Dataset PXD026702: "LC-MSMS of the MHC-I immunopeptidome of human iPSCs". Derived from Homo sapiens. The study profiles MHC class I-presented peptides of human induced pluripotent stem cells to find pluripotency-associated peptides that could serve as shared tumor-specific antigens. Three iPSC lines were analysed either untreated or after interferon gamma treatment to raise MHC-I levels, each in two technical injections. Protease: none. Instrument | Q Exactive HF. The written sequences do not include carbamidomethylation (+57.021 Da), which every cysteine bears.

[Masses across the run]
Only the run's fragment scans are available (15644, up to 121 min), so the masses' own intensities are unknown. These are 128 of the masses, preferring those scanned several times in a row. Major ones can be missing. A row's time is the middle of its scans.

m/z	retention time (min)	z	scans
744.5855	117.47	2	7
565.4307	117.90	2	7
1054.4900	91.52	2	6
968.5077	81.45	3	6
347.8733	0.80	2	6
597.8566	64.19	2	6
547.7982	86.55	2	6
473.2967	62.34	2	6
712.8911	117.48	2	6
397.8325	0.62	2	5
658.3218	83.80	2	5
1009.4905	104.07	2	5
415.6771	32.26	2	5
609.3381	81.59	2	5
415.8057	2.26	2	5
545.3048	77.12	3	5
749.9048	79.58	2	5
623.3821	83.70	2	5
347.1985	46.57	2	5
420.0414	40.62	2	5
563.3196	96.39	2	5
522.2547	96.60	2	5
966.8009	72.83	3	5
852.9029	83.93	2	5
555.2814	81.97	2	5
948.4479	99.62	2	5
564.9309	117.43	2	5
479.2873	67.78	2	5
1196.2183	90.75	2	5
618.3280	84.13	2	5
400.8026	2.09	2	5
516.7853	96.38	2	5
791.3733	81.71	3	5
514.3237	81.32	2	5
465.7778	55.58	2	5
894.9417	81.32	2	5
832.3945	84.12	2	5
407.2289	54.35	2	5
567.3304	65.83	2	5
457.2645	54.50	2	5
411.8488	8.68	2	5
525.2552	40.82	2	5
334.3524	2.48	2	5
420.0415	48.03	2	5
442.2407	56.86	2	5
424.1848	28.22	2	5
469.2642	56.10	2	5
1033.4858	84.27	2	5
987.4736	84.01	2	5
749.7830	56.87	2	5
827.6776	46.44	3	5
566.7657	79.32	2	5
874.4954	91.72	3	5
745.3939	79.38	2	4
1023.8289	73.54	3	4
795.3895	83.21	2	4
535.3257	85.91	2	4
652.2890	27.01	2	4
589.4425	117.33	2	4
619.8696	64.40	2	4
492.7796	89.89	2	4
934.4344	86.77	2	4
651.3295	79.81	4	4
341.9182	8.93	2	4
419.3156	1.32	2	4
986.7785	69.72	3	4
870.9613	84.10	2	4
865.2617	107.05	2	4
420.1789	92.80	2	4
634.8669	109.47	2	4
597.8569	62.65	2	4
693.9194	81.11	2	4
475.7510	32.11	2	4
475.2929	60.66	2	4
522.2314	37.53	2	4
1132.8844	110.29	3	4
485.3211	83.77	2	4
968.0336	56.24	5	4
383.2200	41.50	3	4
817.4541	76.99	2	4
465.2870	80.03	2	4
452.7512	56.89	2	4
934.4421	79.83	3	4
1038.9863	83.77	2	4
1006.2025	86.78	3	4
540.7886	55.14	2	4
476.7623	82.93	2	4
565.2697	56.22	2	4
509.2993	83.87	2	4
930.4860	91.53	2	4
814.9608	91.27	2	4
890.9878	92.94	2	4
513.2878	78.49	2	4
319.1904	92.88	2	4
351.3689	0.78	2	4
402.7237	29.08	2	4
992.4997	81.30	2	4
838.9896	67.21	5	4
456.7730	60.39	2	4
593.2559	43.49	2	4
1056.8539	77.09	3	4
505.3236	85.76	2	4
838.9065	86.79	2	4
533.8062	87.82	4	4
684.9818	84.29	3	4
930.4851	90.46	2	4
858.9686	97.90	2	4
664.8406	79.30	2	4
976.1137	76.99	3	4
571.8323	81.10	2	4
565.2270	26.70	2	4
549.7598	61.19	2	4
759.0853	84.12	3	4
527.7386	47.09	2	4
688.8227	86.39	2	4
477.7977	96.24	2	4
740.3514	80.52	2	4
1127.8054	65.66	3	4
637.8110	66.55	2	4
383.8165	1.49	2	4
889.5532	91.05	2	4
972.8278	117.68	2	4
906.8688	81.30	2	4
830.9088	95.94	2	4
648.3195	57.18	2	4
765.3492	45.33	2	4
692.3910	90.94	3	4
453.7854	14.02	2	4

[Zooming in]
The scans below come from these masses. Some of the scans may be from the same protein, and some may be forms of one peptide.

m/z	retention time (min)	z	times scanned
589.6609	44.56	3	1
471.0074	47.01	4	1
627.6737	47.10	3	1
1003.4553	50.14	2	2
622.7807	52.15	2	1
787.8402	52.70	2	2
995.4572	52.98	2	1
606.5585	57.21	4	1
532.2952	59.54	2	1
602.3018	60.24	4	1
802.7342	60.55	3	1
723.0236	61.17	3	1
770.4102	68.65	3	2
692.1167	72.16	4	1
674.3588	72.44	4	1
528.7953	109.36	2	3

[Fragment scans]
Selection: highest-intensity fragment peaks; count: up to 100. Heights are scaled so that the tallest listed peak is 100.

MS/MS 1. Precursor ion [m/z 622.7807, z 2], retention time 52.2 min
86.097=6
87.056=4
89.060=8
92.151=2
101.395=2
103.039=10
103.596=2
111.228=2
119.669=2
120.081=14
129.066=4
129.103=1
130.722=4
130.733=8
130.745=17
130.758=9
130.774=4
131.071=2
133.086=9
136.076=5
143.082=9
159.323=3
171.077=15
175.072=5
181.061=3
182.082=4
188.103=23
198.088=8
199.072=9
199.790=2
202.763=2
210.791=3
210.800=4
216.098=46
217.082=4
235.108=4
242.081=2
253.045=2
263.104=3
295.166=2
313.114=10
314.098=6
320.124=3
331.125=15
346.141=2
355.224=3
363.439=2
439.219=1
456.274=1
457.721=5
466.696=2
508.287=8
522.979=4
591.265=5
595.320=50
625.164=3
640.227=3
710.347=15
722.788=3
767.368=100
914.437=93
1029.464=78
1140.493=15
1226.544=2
Peptide call: NTDFGDSGRLY
Chance of being right: 99%
Identified fragments: 86.097 is Imm-L/I, 87.056 is a1, 120.081 is Imm-F, 136.076 is Imm-Y, 182.082 is y1, 188.103 is a2, 198.088 is b2-H2O, 199.072 is b2-NH3, 216.098 is b2, 217.082 is int. TD, 235.108 is int. DF-CO, 263.104 is int. DF, 295.166 is y2, 313.114 is b3-H2O, 314.098 is b3-NH3, 320.124 is int. DFG, 331.125 is b3, 457.721 is y8²⁺, 466.696 is b9-H2O²⁺, 508.287 is y4, 595.320 is y5, 710.347 is y6, 767.368 is y7, 914.437 is y8, 1029.464 is y9

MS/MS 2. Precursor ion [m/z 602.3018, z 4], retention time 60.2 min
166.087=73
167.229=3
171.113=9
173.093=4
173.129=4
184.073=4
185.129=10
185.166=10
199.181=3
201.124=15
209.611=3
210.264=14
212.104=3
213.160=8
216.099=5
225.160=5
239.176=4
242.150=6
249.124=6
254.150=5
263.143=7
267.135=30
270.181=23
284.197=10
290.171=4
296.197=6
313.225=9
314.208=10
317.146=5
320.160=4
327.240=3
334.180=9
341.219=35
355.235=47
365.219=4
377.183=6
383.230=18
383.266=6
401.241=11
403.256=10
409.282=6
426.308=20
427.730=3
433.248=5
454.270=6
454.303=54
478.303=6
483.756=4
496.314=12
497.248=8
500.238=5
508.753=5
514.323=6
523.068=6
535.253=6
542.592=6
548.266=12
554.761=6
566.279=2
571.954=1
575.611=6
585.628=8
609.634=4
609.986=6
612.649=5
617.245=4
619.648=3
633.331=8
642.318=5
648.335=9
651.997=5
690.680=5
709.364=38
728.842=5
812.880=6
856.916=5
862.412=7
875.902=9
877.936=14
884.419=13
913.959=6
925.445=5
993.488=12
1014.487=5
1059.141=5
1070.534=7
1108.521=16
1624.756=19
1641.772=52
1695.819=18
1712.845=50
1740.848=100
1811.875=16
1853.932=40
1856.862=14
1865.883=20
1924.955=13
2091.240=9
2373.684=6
Peptide call: (pyro)-QKRTPDFHDKYGNAVLASGATF
Chance of being right: 90%
Identified fragments: 166.087 is y1, 216.099 is int. ASG, 249.124 is y2-H2O, 267.135 is y2, 284.197 is int. AVL, 317.146 is int. SGAT, 320.160 is y3-H2O, 355.235 is int. AVLA, 377.183 is y4-H2O, 497.248 is b8²⁺, 535.253 is y6-H2O, 554.761 is b9²⁺, 642.318 is b17³⁺, 648.335 is y7-H2O, 709.364 is b6, 728.842 is b12²⁺, 812.880 is b14-NH3²⁺, 862.412 is b15-NH3²⁺, 993.488 is b8, 1070.534 is b20²⁺, 1108.521 is b9, 1624.756 is b14-NH3, 1641.772 is b14, 1712.845 is a15, 1740.848 is b15, 1853.932 is b16, 1924.955 is b17

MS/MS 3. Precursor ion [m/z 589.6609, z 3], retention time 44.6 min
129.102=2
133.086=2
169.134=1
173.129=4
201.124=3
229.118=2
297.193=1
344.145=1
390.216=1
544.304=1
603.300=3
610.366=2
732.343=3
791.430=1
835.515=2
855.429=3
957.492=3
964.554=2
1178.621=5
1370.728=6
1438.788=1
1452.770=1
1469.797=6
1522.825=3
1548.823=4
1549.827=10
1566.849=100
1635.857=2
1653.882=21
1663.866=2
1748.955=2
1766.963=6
Peptide call: LSPVGRVTPKEWRNQ
Chance of being right: 99%
Identified fragments: 173.129 is a2, 201.124 is b2, 603.300 is y4, 610.366 is b6, 732.343 is y5, 957.492 is y7, 1370.728 is y11, 1452.770 is y12-NH3, 1469.797 is y12, 1549.827 is y13-NH3, 1566.849 is y13, 1635.857 is y14-H2O, 1653.882 is y14, 1766.963 is prec

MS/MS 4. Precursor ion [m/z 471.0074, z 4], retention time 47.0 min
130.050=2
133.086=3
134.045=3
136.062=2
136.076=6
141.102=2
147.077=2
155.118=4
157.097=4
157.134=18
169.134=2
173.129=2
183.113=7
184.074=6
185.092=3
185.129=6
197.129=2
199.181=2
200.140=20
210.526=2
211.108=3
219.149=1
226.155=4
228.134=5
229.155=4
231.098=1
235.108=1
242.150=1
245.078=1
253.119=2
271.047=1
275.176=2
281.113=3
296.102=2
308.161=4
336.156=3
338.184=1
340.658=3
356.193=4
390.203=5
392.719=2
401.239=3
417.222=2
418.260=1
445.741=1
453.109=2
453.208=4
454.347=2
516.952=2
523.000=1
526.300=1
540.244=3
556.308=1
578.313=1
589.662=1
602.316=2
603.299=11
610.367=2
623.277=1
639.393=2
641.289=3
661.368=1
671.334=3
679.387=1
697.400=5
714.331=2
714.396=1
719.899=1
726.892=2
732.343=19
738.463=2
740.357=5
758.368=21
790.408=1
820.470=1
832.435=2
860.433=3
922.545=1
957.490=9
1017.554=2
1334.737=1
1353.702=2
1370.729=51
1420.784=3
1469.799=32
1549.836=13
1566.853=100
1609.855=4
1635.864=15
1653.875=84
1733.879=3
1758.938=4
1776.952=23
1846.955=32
Relative to scan 3, the neutral mass is about 114.04 Da heavier. The peaks in common include scan 3's y4, y5, y7, y11, y12, y13 and y14.
Peptide call: NLSPVGRVTPKEWRNQ
Chance of being right: 99%
Identified fragments: 130.050 is y1-NH3, 147.077 is y1, 157.097 is int. VG, 169.134 is int. PV-CO, 185.092 is int. SP, 197.129 is int. PV, 200.140 is a2, 211.108 is b2-NH3, 226.155 is int. PK, 228.134 is b2, 417.222 is y3, 589.662 is y15³⁺, 603.299 is y4, 610.367 is int. PVGRVT, 714.331 is y5-H2O, 726.892 is y12-NH3²⁺, 732.343 is y5, 860.433 is y6, 957.490 is y7, 1353.702 is y11-NH3, 1370.729 is y11, 1469.799 is y12, 1549.836 is y13-NH3, 1566.853 is y13, 1635.864 is y14-H2O, 1653.875 is y14

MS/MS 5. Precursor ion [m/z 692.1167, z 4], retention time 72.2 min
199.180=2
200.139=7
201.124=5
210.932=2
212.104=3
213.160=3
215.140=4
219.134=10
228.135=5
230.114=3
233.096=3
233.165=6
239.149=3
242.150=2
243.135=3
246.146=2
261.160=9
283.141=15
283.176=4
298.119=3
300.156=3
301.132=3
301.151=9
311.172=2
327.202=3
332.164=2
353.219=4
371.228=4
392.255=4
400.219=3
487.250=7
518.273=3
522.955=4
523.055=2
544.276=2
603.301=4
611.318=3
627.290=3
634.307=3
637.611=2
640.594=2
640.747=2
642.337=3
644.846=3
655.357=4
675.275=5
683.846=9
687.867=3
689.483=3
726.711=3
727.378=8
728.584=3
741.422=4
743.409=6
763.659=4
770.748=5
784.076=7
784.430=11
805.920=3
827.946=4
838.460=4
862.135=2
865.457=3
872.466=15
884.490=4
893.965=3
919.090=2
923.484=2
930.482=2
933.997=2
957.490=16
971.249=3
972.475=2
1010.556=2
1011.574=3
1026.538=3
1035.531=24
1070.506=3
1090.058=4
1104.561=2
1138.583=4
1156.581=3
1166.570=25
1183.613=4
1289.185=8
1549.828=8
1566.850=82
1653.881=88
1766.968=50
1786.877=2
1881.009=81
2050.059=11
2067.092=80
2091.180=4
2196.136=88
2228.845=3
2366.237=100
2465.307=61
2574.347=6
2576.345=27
Relative to scan 4, the neutral mass is about 884.44 Da heavier. Shared peaks include that scan's y4, y7, y13 and y14.
Peptide call: ATQVGIEWNLSPVGRVTPKEWRNQ
Chance of being right: 90%
Identified fragments: 200.139 is int. QV-CO, 201.124 is int. LS, 212.104 is int. TQ-H2O, 215.140 is int. IE-CO, 228.135 is int. QV, 230.114 is int. TQ, 243.135 is int. IE, 283.141 is b3-H2O, 300.156 is int. GIE, 301.132 is int. WN, 301.151 is b3, 327.202 is int. TPK, 400.219 is b4, 522.955 is y13³⁺, 603.301 is y4, 687.867 is prec-NH3⁴⁺, 957.490 is y7, 1090.058 is y18-NH3²⁺, 1183.613 is y20²⁺, 1549.828 is y13-NH3, 1566.850 is y13, 1653.881 is y14, 1766.968 is y15, 1881.009 is y16, 2050.059 is y17-NH3, 2067.092 is y17, 2196.136 is y18, 2366.237 is y20, 2465.307 is y21, 2576.345 is y22-NH3

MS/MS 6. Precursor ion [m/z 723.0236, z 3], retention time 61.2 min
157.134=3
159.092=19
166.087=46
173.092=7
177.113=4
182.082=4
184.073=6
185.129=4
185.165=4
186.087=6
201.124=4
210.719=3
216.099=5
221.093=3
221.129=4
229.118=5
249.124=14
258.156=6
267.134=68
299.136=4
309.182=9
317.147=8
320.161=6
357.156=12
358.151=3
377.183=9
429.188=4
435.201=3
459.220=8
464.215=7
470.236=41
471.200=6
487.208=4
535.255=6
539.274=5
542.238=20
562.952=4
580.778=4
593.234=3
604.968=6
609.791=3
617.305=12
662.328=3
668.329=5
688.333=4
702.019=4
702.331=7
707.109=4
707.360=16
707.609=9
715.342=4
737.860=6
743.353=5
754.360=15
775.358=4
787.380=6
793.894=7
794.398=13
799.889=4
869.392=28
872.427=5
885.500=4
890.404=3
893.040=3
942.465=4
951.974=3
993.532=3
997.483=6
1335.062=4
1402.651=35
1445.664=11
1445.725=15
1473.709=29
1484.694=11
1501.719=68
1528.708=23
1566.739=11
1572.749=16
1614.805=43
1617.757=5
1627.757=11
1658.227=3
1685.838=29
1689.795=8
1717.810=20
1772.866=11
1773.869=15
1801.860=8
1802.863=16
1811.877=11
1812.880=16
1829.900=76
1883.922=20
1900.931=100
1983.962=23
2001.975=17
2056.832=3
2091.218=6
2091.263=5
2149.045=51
Compared with scan 2, this peptide measures about 239.13 Da lighter. Recurring here: that scan's y1 and y2. Shifted by that mass, divided by the ion's charge: that scan's b6 to 470.236 (b4 here), b8 to 754.360 (b6 here), b9 to 869.392 (b7 here), b9²⁺ to 435.201 (b7²⁺ here), b14 to 1402.651 (b12 here).
Peptide call: RTPDFHDKYGNAVLASGATF
Chance of being right: 99%
Identified fragments: 157.134 is int. LA-CO, 166.087 is y1, 173.092 is int. AT, 185.129 is int. LA, 186.087 is int. NA, 216.099 is int. ASG, 221.093 is int. YG, 249.124 is y2-H2O, 258.156 is b2, 267.134 is y2, 317.147 is int. SGAT, 320.161 is y3-H2O, 377.183 is y4-H2O, 435.201 is b7²⁺, 464.215 is y5-H2O, 470.236 is b4, 535.255 is y6-H2O, 580.778 is b9²⁺, 617.305 is b5, 707.360 is y14²⁺, 754.360 is b6, 869.392 is b7, 942.465 is b18-NH3²⁺, 997.483 is b8, 1402.651 is b12, 1484.694 is b13-NH3, 1501.719 is b13, 1614.805 is b14, 1685.838 is b15, 1772.866 is b16, 1773.869 is b16+i, 1811.877 is b17-H2O, 1812.880 is b17-H2O+i, 1829.900 is b17, 1883.922 is b18-NH3, 1900.931 is b18, 1983.962 is b19-H2O, 2001.975 is b19

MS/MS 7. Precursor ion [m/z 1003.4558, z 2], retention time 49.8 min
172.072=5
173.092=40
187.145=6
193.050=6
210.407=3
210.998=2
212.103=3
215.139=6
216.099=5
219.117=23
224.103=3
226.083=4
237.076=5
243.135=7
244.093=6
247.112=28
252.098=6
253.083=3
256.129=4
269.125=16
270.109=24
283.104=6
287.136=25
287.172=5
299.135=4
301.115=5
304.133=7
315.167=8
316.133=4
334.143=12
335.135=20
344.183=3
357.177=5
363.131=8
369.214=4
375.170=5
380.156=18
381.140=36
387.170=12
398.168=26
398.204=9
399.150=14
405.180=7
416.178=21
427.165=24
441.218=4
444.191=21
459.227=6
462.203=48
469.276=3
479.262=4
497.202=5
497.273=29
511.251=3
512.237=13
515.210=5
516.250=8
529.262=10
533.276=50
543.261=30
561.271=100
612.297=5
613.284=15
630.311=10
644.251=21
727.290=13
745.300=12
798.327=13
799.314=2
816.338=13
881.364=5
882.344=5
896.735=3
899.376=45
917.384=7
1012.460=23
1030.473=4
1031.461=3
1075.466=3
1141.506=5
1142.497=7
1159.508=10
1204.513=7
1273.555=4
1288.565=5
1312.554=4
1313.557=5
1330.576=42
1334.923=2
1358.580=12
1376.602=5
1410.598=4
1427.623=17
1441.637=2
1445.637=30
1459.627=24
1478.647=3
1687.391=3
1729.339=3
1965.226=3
Peptide call: M(ox)VSAGVPNSSEETATIENGP
Chance of being right: 99%
Identified fragments: 172.072 is int. NG, 173.092 is y2, 187.145 is int. TI-CO, 212.103 is int. PN, 215.139 is int. TI, 216.099 is int. SAG, 219.117 is a2, 226.083 is int. EN-H2O, 243.135 is int. IE, 244.093 is int. EN, 247.112 is b2, 269.125 is y3-H2O, 270.109 is y3-NH3, 283.104 is int. ENG-H2O, 287.136 is y3, 299.135 is int. PNS, 301.115 is int. ENG, 315.167 is int. VSAG, 316.133 is b3-H2O, 334.143 is b3, 344.183 is int. TIE, 357.177 is int. IEN, 387.170 is b4-H2O, 398.168 is y4-H2O, 398.204 is b5-CH4SO, 399.150 is y4-NH3, 405.180 is b4, 416.178 is y4, 444.191 is b5-H2O, 462.203 is b5, 497.273 is b6-CH4SO, 511.251 is y5-H2O, 512.237 is y5-NH3, 515.210 is int. PNSSE, 529.262 is y5, 533.276 is a6, 543.261 is b6-H2O, 561.271 is b6, 612.297 is y6-H2O, 613.284 is y6-NH3, 630.311 is y6, 644.251 is int. PNSSEE, 1075.466 is b11, 1204.513 is b12, 1330.576 is y13-H2O, 1358.580 is b14-H2O, 1376.602 is b14, 1427.623 is y14-H2O, 1445.637 is y14, 1459.627 is b15-H2O

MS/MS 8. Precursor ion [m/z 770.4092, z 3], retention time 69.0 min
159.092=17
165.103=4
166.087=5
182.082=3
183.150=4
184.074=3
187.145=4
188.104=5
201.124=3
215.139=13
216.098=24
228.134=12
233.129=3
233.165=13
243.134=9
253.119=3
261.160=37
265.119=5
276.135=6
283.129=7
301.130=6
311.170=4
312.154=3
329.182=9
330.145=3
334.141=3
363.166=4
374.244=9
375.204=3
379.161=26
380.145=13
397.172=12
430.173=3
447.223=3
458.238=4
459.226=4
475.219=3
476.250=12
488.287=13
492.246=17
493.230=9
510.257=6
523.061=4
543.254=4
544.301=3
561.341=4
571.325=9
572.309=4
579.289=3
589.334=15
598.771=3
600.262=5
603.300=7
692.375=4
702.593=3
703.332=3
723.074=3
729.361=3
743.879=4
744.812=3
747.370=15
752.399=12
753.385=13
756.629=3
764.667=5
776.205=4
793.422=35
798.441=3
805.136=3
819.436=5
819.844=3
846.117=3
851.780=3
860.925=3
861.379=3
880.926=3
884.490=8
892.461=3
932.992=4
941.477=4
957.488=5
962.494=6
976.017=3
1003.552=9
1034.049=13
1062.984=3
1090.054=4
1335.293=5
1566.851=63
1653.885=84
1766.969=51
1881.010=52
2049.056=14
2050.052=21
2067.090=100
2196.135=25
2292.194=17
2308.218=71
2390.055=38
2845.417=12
Against scan 4, the neutral mass is about 428.21 Da heavier. Recurring here: scan 4's y4, y7, y13 and y14.
Peptide call: IEWNLSPVGRVTPKEWRNQ
Chance of being right: 90%
Identified fragments: 159.092 is Imm-W, 201.124 is int. LS, 215.139 is a2, 228.134 is int. NL, 243.134 is b2, 301.130 is int. WN, 430.173 is int. EWN, 543.254 is b4, 603.300 is y4, 957.488 is y7, 1034.049 is y17²⁺, 1090.054 is y18-NH3²⁺, 1566.851 is y13, 1653.885 is y14, 1766.969 is y15, 1881.010 is y16, 2050.052 is y17-NH3, 2067.090 is y17, 2196.135 is y18

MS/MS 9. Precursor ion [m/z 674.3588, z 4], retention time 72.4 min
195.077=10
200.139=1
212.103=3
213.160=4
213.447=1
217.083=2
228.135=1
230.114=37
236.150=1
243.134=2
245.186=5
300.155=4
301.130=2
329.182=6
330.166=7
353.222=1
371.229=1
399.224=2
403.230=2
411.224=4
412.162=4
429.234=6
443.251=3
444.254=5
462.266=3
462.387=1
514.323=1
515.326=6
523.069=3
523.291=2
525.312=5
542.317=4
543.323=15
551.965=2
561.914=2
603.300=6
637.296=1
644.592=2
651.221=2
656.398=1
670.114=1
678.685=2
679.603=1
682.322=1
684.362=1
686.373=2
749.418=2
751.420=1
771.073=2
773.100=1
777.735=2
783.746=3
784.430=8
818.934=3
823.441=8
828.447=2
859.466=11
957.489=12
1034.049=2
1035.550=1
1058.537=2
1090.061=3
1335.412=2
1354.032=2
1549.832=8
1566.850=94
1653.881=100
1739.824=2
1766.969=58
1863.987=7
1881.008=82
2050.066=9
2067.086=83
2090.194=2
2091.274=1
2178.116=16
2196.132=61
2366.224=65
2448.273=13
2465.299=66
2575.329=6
Compared with scan 5, this peptide measures about 71.03 Da lighter. Shared peaks include that scan's y13, y14, y15, y16, y17, y18, y20 and y21. Moved by the same mass: scan 5's b3 to 230.114 (b2 here), b4 to 329.182 (b3 here).
Peptide call: TQVGIEWNLSPVGRVTPKEWRNQ
Chance of being right: 99%
Identified fragments: 200.139 is int. QV-CO, 212.103 is b2-H2O, 228.135 is int. QV, 230.114 is b2, 243.134 is int. IE, 300.155 is int. GIE, 301.130 is int. WN, 329.182 is b3, 399.224 is int. VGIE, 551.965 is y14³⁺, 603.300 is y4, 957.489 is y7, 1034.049 is y17²⁺, 1058.537 is y8, 1090.061 is y18-NH3²⁺, 1549.832 is y13-NH3, 1566.850 is y13, 1653.881 is y14, 1766.969 is y15, 1863.987 is y16-NH3, 1881.008 is y16, 2050.066 is y17-NH3, 2067.086 is y17, 2178.116 is y18-H2O, 2196.132 is y18, 2366.224 is y20, 2448.273 is y21-NH3, 2465.299 is y21

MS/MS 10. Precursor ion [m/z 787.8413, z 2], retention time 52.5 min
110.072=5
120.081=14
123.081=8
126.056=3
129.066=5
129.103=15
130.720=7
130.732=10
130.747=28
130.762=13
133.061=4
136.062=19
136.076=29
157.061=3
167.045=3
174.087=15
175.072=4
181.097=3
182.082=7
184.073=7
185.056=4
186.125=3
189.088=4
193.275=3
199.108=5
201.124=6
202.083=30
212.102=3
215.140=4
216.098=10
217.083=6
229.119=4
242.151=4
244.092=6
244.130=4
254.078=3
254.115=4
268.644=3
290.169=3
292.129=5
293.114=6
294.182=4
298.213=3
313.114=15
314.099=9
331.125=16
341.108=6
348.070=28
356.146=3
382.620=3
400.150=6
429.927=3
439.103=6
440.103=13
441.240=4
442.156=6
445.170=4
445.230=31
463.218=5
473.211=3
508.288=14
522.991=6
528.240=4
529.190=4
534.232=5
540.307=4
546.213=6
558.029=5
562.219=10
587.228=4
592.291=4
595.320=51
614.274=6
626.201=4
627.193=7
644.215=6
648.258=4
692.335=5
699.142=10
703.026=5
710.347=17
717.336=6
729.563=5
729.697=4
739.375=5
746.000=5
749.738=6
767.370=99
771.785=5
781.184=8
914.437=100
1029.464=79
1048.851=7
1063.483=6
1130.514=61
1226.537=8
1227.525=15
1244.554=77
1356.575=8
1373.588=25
Relative to scan 1, this peptide measures about 330.12 Da heavier. Recurring here: scan 1's y1, y4, y5, y6, y7, y8 and y9. Shifted by that mass: that scan's b2 to 546.213 (b5 here).
Peptide call: NSENTDFGDSGRLY
Chance of being right: 99%
Identified fragments: 120.081 is Imm-F, 136.076 is Imm-Y, 174.087 is a2, 182.082 is y1, 184.073 is b2-H2O, 185.056 is b2-NH3, 189.088 is int. SE-CO, 202.083 is b2, 216.098 is int. NT, 217.083 is int. SE, 244.092 is int. EN, 313.114 is b3-H2O, 314.099 is b3-NH3, 331.125 is b3, 445.170 is b4, 508.288 is y4, 529.190 is b5-NH3, 546.213 is b5, 595.320 is y5, 614.274 is y11-NH3²⁺, 644.215 is b6-NH3, 692.335 is y6-H2O, 710.347 is y6, 767.370 is y7, 914.437 is y8, 1029.464 is y9, 1130.514 is y10, 1226.537 is y11-H2O, 1227.525 is y11-NH3, 1244.554 is y11, 1356.575 is y12-NH3, 1373.588 is y12

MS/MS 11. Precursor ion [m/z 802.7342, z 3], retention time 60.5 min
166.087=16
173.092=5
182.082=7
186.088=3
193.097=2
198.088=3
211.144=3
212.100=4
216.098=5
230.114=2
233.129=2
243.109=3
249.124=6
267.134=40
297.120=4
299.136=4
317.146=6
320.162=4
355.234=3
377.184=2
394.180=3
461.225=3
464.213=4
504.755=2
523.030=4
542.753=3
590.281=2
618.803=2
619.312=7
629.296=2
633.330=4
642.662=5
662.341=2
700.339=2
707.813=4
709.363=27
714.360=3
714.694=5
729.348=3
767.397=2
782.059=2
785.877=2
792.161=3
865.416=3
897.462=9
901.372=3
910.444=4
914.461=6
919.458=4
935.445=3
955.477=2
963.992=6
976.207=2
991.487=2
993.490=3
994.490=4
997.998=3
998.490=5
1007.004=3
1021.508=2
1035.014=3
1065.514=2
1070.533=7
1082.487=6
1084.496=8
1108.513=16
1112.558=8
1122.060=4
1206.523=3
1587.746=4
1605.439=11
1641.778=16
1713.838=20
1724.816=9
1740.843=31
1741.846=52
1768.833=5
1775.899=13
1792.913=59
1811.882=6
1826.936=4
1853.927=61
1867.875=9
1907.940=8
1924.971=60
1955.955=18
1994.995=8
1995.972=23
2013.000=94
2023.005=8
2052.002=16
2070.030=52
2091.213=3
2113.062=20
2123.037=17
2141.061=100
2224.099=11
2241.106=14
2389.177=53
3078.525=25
The same neutral mass as scan 2, at another charge and at about the same time. Recurring here: that scan's b9, b14, b15, b16, b17, b20²⁺, y1 and y2.
Peptide call: (pyro)-QKRTPDFHDKYGNAVLASGATF
Chance of being right: 99%
Identified fragments: 166.087 is y1, 198.088 is int. ASG-H2O, 216.098 is int. ASG, 230.114 is int. GAT, 243.109 is int. GNA, 249.124 is y2-H2O, 267.134 is y2, 317.146 is int. SGAT, 320.162 is y3-H2O, 355.234 is int. AVLA, 377.184 is y4-H2O, 464.213 is y5-H2O, 618.803 is b10²⁺, 700.339 is b11²⁺, 709.363 is b6, 785.877 is b13²⁺, 993.490 is b8, 997.998 is b18-NH3²⁺, 1035.014 is b19²⁺, 1070.533 is b20²⁺, 1108.513 is b9, 1641.778 is b14, 1740.843 is b15, 1741.846 is b15+i, 1853.927 is b16, 1907.940 is b17-NH3, 1924.971 is b17, 2052.002 is b19-NH3, 2123.037 is b20-NH3, 2224.099 is b21-NH3, 2241.106 is b21

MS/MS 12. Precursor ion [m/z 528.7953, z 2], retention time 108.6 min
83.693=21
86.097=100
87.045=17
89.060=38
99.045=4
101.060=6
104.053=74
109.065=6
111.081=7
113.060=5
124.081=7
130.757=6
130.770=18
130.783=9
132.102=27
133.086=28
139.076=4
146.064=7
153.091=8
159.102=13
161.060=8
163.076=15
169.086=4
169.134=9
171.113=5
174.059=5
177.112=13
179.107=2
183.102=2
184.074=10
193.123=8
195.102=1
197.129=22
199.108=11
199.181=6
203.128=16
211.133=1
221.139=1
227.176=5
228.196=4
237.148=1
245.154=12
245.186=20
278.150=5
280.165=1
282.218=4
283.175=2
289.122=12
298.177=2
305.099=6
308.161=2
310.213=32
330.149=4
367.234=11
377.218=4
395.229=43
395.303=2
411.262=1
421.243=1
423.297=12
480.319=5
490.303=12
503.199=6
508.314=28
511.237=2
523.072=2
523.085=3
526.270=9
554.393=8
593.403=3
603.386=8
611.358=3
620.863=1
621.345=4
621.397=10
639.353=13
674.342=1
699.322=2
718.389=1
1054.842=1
Peptide call: (ac)-MMPTPVILL
Chance of being right: 99%
Identified fragments: 86.097 is Imm-L/I, 104.053 is Imm-M, 132.102 is y1, 146.064 is a1, 174.059 is b1, 227.176 is y2-H2O, 245.186 is y2, 280.165 is int. TPV-H2O, 298.177 is int. TPV, 305.099 is b2, 310.213 is int. PVI, 330.149 is int. MPT, 395.229 is int. PTPV, 411.262 is int. TPVI, 423.297 is int. PVIL, 503.199 is b4, 508.314 is int. PTPVI, 554.393 is y5, 621.397 is int. PTPVIL, 699.322 is b6

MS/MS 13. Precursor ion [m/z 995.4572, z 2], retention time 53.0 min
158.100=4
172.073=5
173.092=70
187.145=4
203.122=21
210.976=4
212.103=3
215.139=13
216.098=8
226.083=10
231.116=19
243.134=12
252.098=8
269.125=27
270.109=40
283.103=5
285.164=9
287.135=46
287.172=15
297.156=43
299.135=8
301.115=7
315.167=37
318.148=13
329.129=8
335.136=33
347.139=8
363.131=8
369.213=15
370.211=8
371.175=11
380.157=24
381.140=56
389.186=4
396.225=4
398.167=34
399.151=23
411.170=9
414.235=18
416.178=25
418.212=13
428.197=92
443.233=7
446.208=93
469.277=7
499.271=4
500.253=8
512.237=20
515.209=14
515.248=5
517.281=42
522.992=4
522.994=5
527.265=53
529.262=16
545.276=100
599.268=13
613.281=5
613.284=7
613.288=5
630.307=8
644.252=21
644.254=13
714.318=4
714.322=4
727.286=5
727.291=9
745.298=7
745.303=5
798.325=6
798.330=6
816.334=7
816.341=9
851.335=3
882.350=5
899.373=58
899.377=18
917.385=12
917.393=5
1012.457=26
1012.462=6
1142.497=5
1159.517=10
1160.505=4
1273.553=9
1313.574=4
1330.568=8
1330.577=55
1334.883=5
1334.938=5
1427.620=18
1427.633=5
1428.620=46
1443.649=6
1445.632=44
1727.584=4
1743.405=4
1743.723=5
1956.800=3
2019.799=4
Compared with scan 7, the neutral mass is about 16.00 Da lighter. Shared peaks include scan 7's y2, y3, y4, y5, y6 and y14. Moved by the same mass: scan 7's b2 to 231.116, b3 to 318.148, b4 to 389.186, b5 to 446.208, b6 to 545.276.
Peptide call: MVSAGVPNSSEETATIENGP
Chance of being right: 99%
Identified fragments: 172.073 is int. NG, 173.092 is y2, 187.145 is int. TI-CO, 203.122 is a2, 212.103 is int. PN, 215.139 is int. TI, 216.098 is int. SAG, 231.116 is b2, 243.134 is int. IE, 269.125 is y3-H2O, 270.109 is y3-NH3, 283.103 is int. ENG-H2O, 287.135 is y3, 299.135 is int. PNS, 301.115 is int. ENG, 315.167 is int. VSAG, 318.148 is b3, 371.175 is b4-H2O, 389.186 is b4, 398.167 is y4-H2O, 399.151 is y4-NH3, 416.178 is y4, 418.212 is a5, 428.197 is b5-H2O, 446.208 is b5, 512.237 is y5-NH3, 515.209 is int. PNSSE, 517.281 is a6, 527.265 is b6-H2O, 529.262 is y5, 545.276 is b6, 613.284 is y6-NH3, 630.307 is y6, 644.252 is int. PNSSEE, 1330.577 is y13-H2O, 1427.633 is y14-H2O, 1428.620 is y14-NH3, 1443.649 is b15-H2O, 1445.632 is y14

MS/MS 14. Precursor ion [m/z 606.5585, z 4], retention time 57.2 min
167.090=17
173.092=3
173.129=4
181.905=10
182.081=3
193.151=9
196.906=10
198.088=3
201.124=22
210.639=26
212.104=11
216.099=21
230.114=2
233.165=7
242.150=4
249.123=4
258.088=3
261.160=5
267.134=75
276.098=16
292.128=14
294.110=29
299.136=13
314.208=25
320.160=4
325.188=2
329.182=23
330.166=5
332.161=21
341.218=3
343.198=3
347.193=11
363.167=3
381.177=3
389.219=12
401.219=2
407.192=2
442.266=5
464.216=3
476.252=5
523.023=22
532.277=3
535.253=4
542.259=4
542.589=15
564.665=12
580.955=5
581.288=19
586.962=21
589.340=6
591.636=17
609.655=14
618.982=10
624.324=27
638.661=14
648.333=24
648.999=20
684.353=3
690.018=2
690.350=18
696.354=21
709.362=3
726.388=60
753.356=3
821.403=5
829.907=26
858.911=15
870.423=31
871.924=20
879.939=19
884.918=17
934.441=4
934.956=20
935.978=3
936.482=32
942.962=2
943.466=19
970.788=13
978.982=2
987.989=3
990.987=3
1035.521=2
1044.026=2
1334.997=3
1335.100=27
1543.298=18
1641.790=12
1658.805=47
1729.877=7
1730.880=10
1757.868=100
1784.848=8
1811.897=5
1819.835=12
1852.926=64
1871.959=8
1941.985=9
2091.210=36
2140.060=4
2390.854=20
Against scan 11, this peptide measures about 17.02 Da heavier. Recurring here: that scan's y2. Shifted by that mass: scan 11's b6 to 726.388, b14 to 1658.805, b15 to 1757.868, b17 to 1941.985.
Peptide call: QKRTPDFHDKYGNAVLASGATF
Chance of being right: 90%
Identified fragments: 198.088 is int. ASG-H2O, 212.104 is int. GAT-H2O, 216.099 is int. ASG, 230.114 is int. GAT, 249.123 is y2-H2O, 267.134 is y2, 320.160 is y3-H2O, 329.182 is int. LASG, 407.192 is int. DKY, 464.216 is y5-H2O, 535.253 is y6-H2O, 624.324 is b16³⁺, 648.333 is y7-H2O, 709.362 is b6-NH3, 726.388 is b6, 821.403 is b14-NH3²⁺, 829.907 is b14²⁺, 870.423 is b15-H2O²⁺, 935.978 is b16²⁺, 1641.790 is b14-NH3, 1658.805 is b14, 1729.877 is a15, 1730.880 is a15+i, 1757.868 is b15, 1852.926 is b16-H2O, 1941.985 is b17, 2140.060 is b20-NH3

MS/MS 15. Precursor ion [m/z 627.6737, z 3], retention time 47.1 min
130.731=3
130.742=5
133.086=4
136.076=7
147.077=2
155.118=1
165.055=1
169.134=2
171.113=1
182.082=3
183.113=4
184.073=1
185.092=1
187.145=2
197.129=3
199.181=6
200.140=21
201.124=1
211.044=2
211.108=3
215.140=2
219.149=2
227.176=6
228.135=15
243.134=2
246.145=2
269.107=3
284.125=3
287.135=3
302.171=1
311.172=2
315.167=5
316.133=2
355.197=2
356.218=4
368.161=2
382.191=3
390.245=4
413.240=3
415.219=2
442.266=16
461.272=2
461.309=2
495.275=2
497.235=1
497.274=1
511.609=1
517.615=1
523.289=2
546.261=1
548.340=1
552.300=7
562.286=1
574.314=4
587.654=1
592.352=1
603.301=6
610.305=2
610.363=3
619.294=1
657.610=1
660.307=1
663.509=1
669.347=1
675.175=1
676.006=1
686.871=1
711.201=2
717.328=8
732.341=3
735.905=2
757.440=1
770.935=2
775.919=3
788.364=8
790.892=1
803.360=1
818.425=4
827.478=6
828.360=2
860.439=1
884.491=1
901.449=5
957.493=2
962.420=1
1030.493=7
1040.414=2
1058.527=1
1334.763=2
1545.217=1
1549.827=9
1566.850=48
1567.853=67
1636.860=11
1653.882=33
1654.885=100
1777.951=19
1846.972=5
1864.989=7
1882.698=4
Same neutral mass as scan 4, in a different charge state and at about the same time. Shared peaks include that scan's b2, y1, y4, y5, y6, y7, y13 and y14.
Peptide call: NLSPVGRVTPKEWRNQ
Chance of being right: 99%
Identified fragments: 147.077 is y1, 200.140 is a2, 211.108 is b2-NH3, 228.135 is b2, 315.167 is b3, 355.197 is int. PKE, 603.301 is y4, 610.363 is int. PVGRVT, 732.341 is y5, 860.439 is y6, 957.493 is y7, 1549.827 is y13-NH3, 1566.850 is y13, 1567.853 is y13+i, 1636.860 is y14-NH3, 1653.882 is y14

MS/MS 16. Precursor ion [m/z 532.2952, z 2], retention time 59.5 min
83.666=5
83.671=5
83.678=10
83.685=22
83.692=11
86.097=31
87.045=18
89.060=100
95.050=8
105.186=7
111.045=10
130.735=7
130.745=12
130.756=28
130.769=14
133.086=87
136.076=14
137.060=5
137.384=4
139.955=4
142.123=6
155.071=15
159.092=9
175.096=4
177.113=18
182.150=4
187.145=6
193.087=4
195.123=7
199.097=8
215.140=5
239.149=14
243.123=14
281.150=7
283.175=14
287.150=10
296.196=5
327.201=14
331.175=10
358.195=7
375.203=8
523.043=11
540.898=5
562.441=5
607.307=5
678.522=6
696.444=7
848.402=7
Peptide call: no peptide assigned

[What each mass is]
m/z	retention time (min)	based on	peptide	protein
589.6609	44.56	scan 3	LSPVGRVTPKEWRNQ	COX7B
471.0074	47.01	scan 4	NLSPVGRVTPKEWRNQ	COX7B
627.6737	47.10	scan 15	NLSPVGRVTPKEWRNQ	COX7B
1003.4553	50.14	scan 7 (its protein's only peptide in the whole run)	M(ox)VSAGVPNSSEETATIENGP	ERVK-6 (or a close relative) (rests on one peptide)
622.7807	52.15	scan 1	NTDFGDSGRLY	ZNF462
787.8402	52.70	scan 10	NSENTDFGDSGRLY	ZNF462
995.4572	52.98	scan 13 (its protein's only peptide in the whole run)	MVSAGVPNSSEETATIENGP	ERVK-6 (or a close relative) (rests on one peptide)
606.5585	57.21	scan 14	QKRTPDFHDKYGNAVLASGATF	COX7B
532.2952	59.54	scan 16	unlabelled	-
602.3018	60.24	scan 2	(pyro)-QKRTPDFHDKYGNAVLASGATF	COX7B
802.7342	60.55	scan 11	(pyro)-QKRTPDFHDKYGNAVLASGATF	COX7B
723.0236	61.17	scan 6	RTPDFHDKYGNAVLASGATF	COX7B
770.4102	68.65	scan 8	IEWNLSPVGRVTPKEWRNQ	COX7B
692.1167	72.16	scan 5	ATQVGIEWNLSPVGRVTPKEWRNQ	COX7B
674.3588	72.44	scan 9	TQVGIEWNLSPVGRVTPKEWRNQ	COX7B
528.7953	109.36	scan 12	(ac)-MMPTPVILL	CCT7

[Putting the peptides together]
- Scans 1 and 10: 2 peptides of Zinc finger protein 462 (ZNF462, Q96JM2). These scans cover residues 830-843 of its 2506 residues.
- Scans 2, 3, 4, 5, 6, 8, 9, 11, 14 and 15: 7 peptides of Cytochrome c oxidase subunit 7B, mitochondrial (COX7B, P24311). These scans cover residues 27-48 and 57-80 of its 80 residues.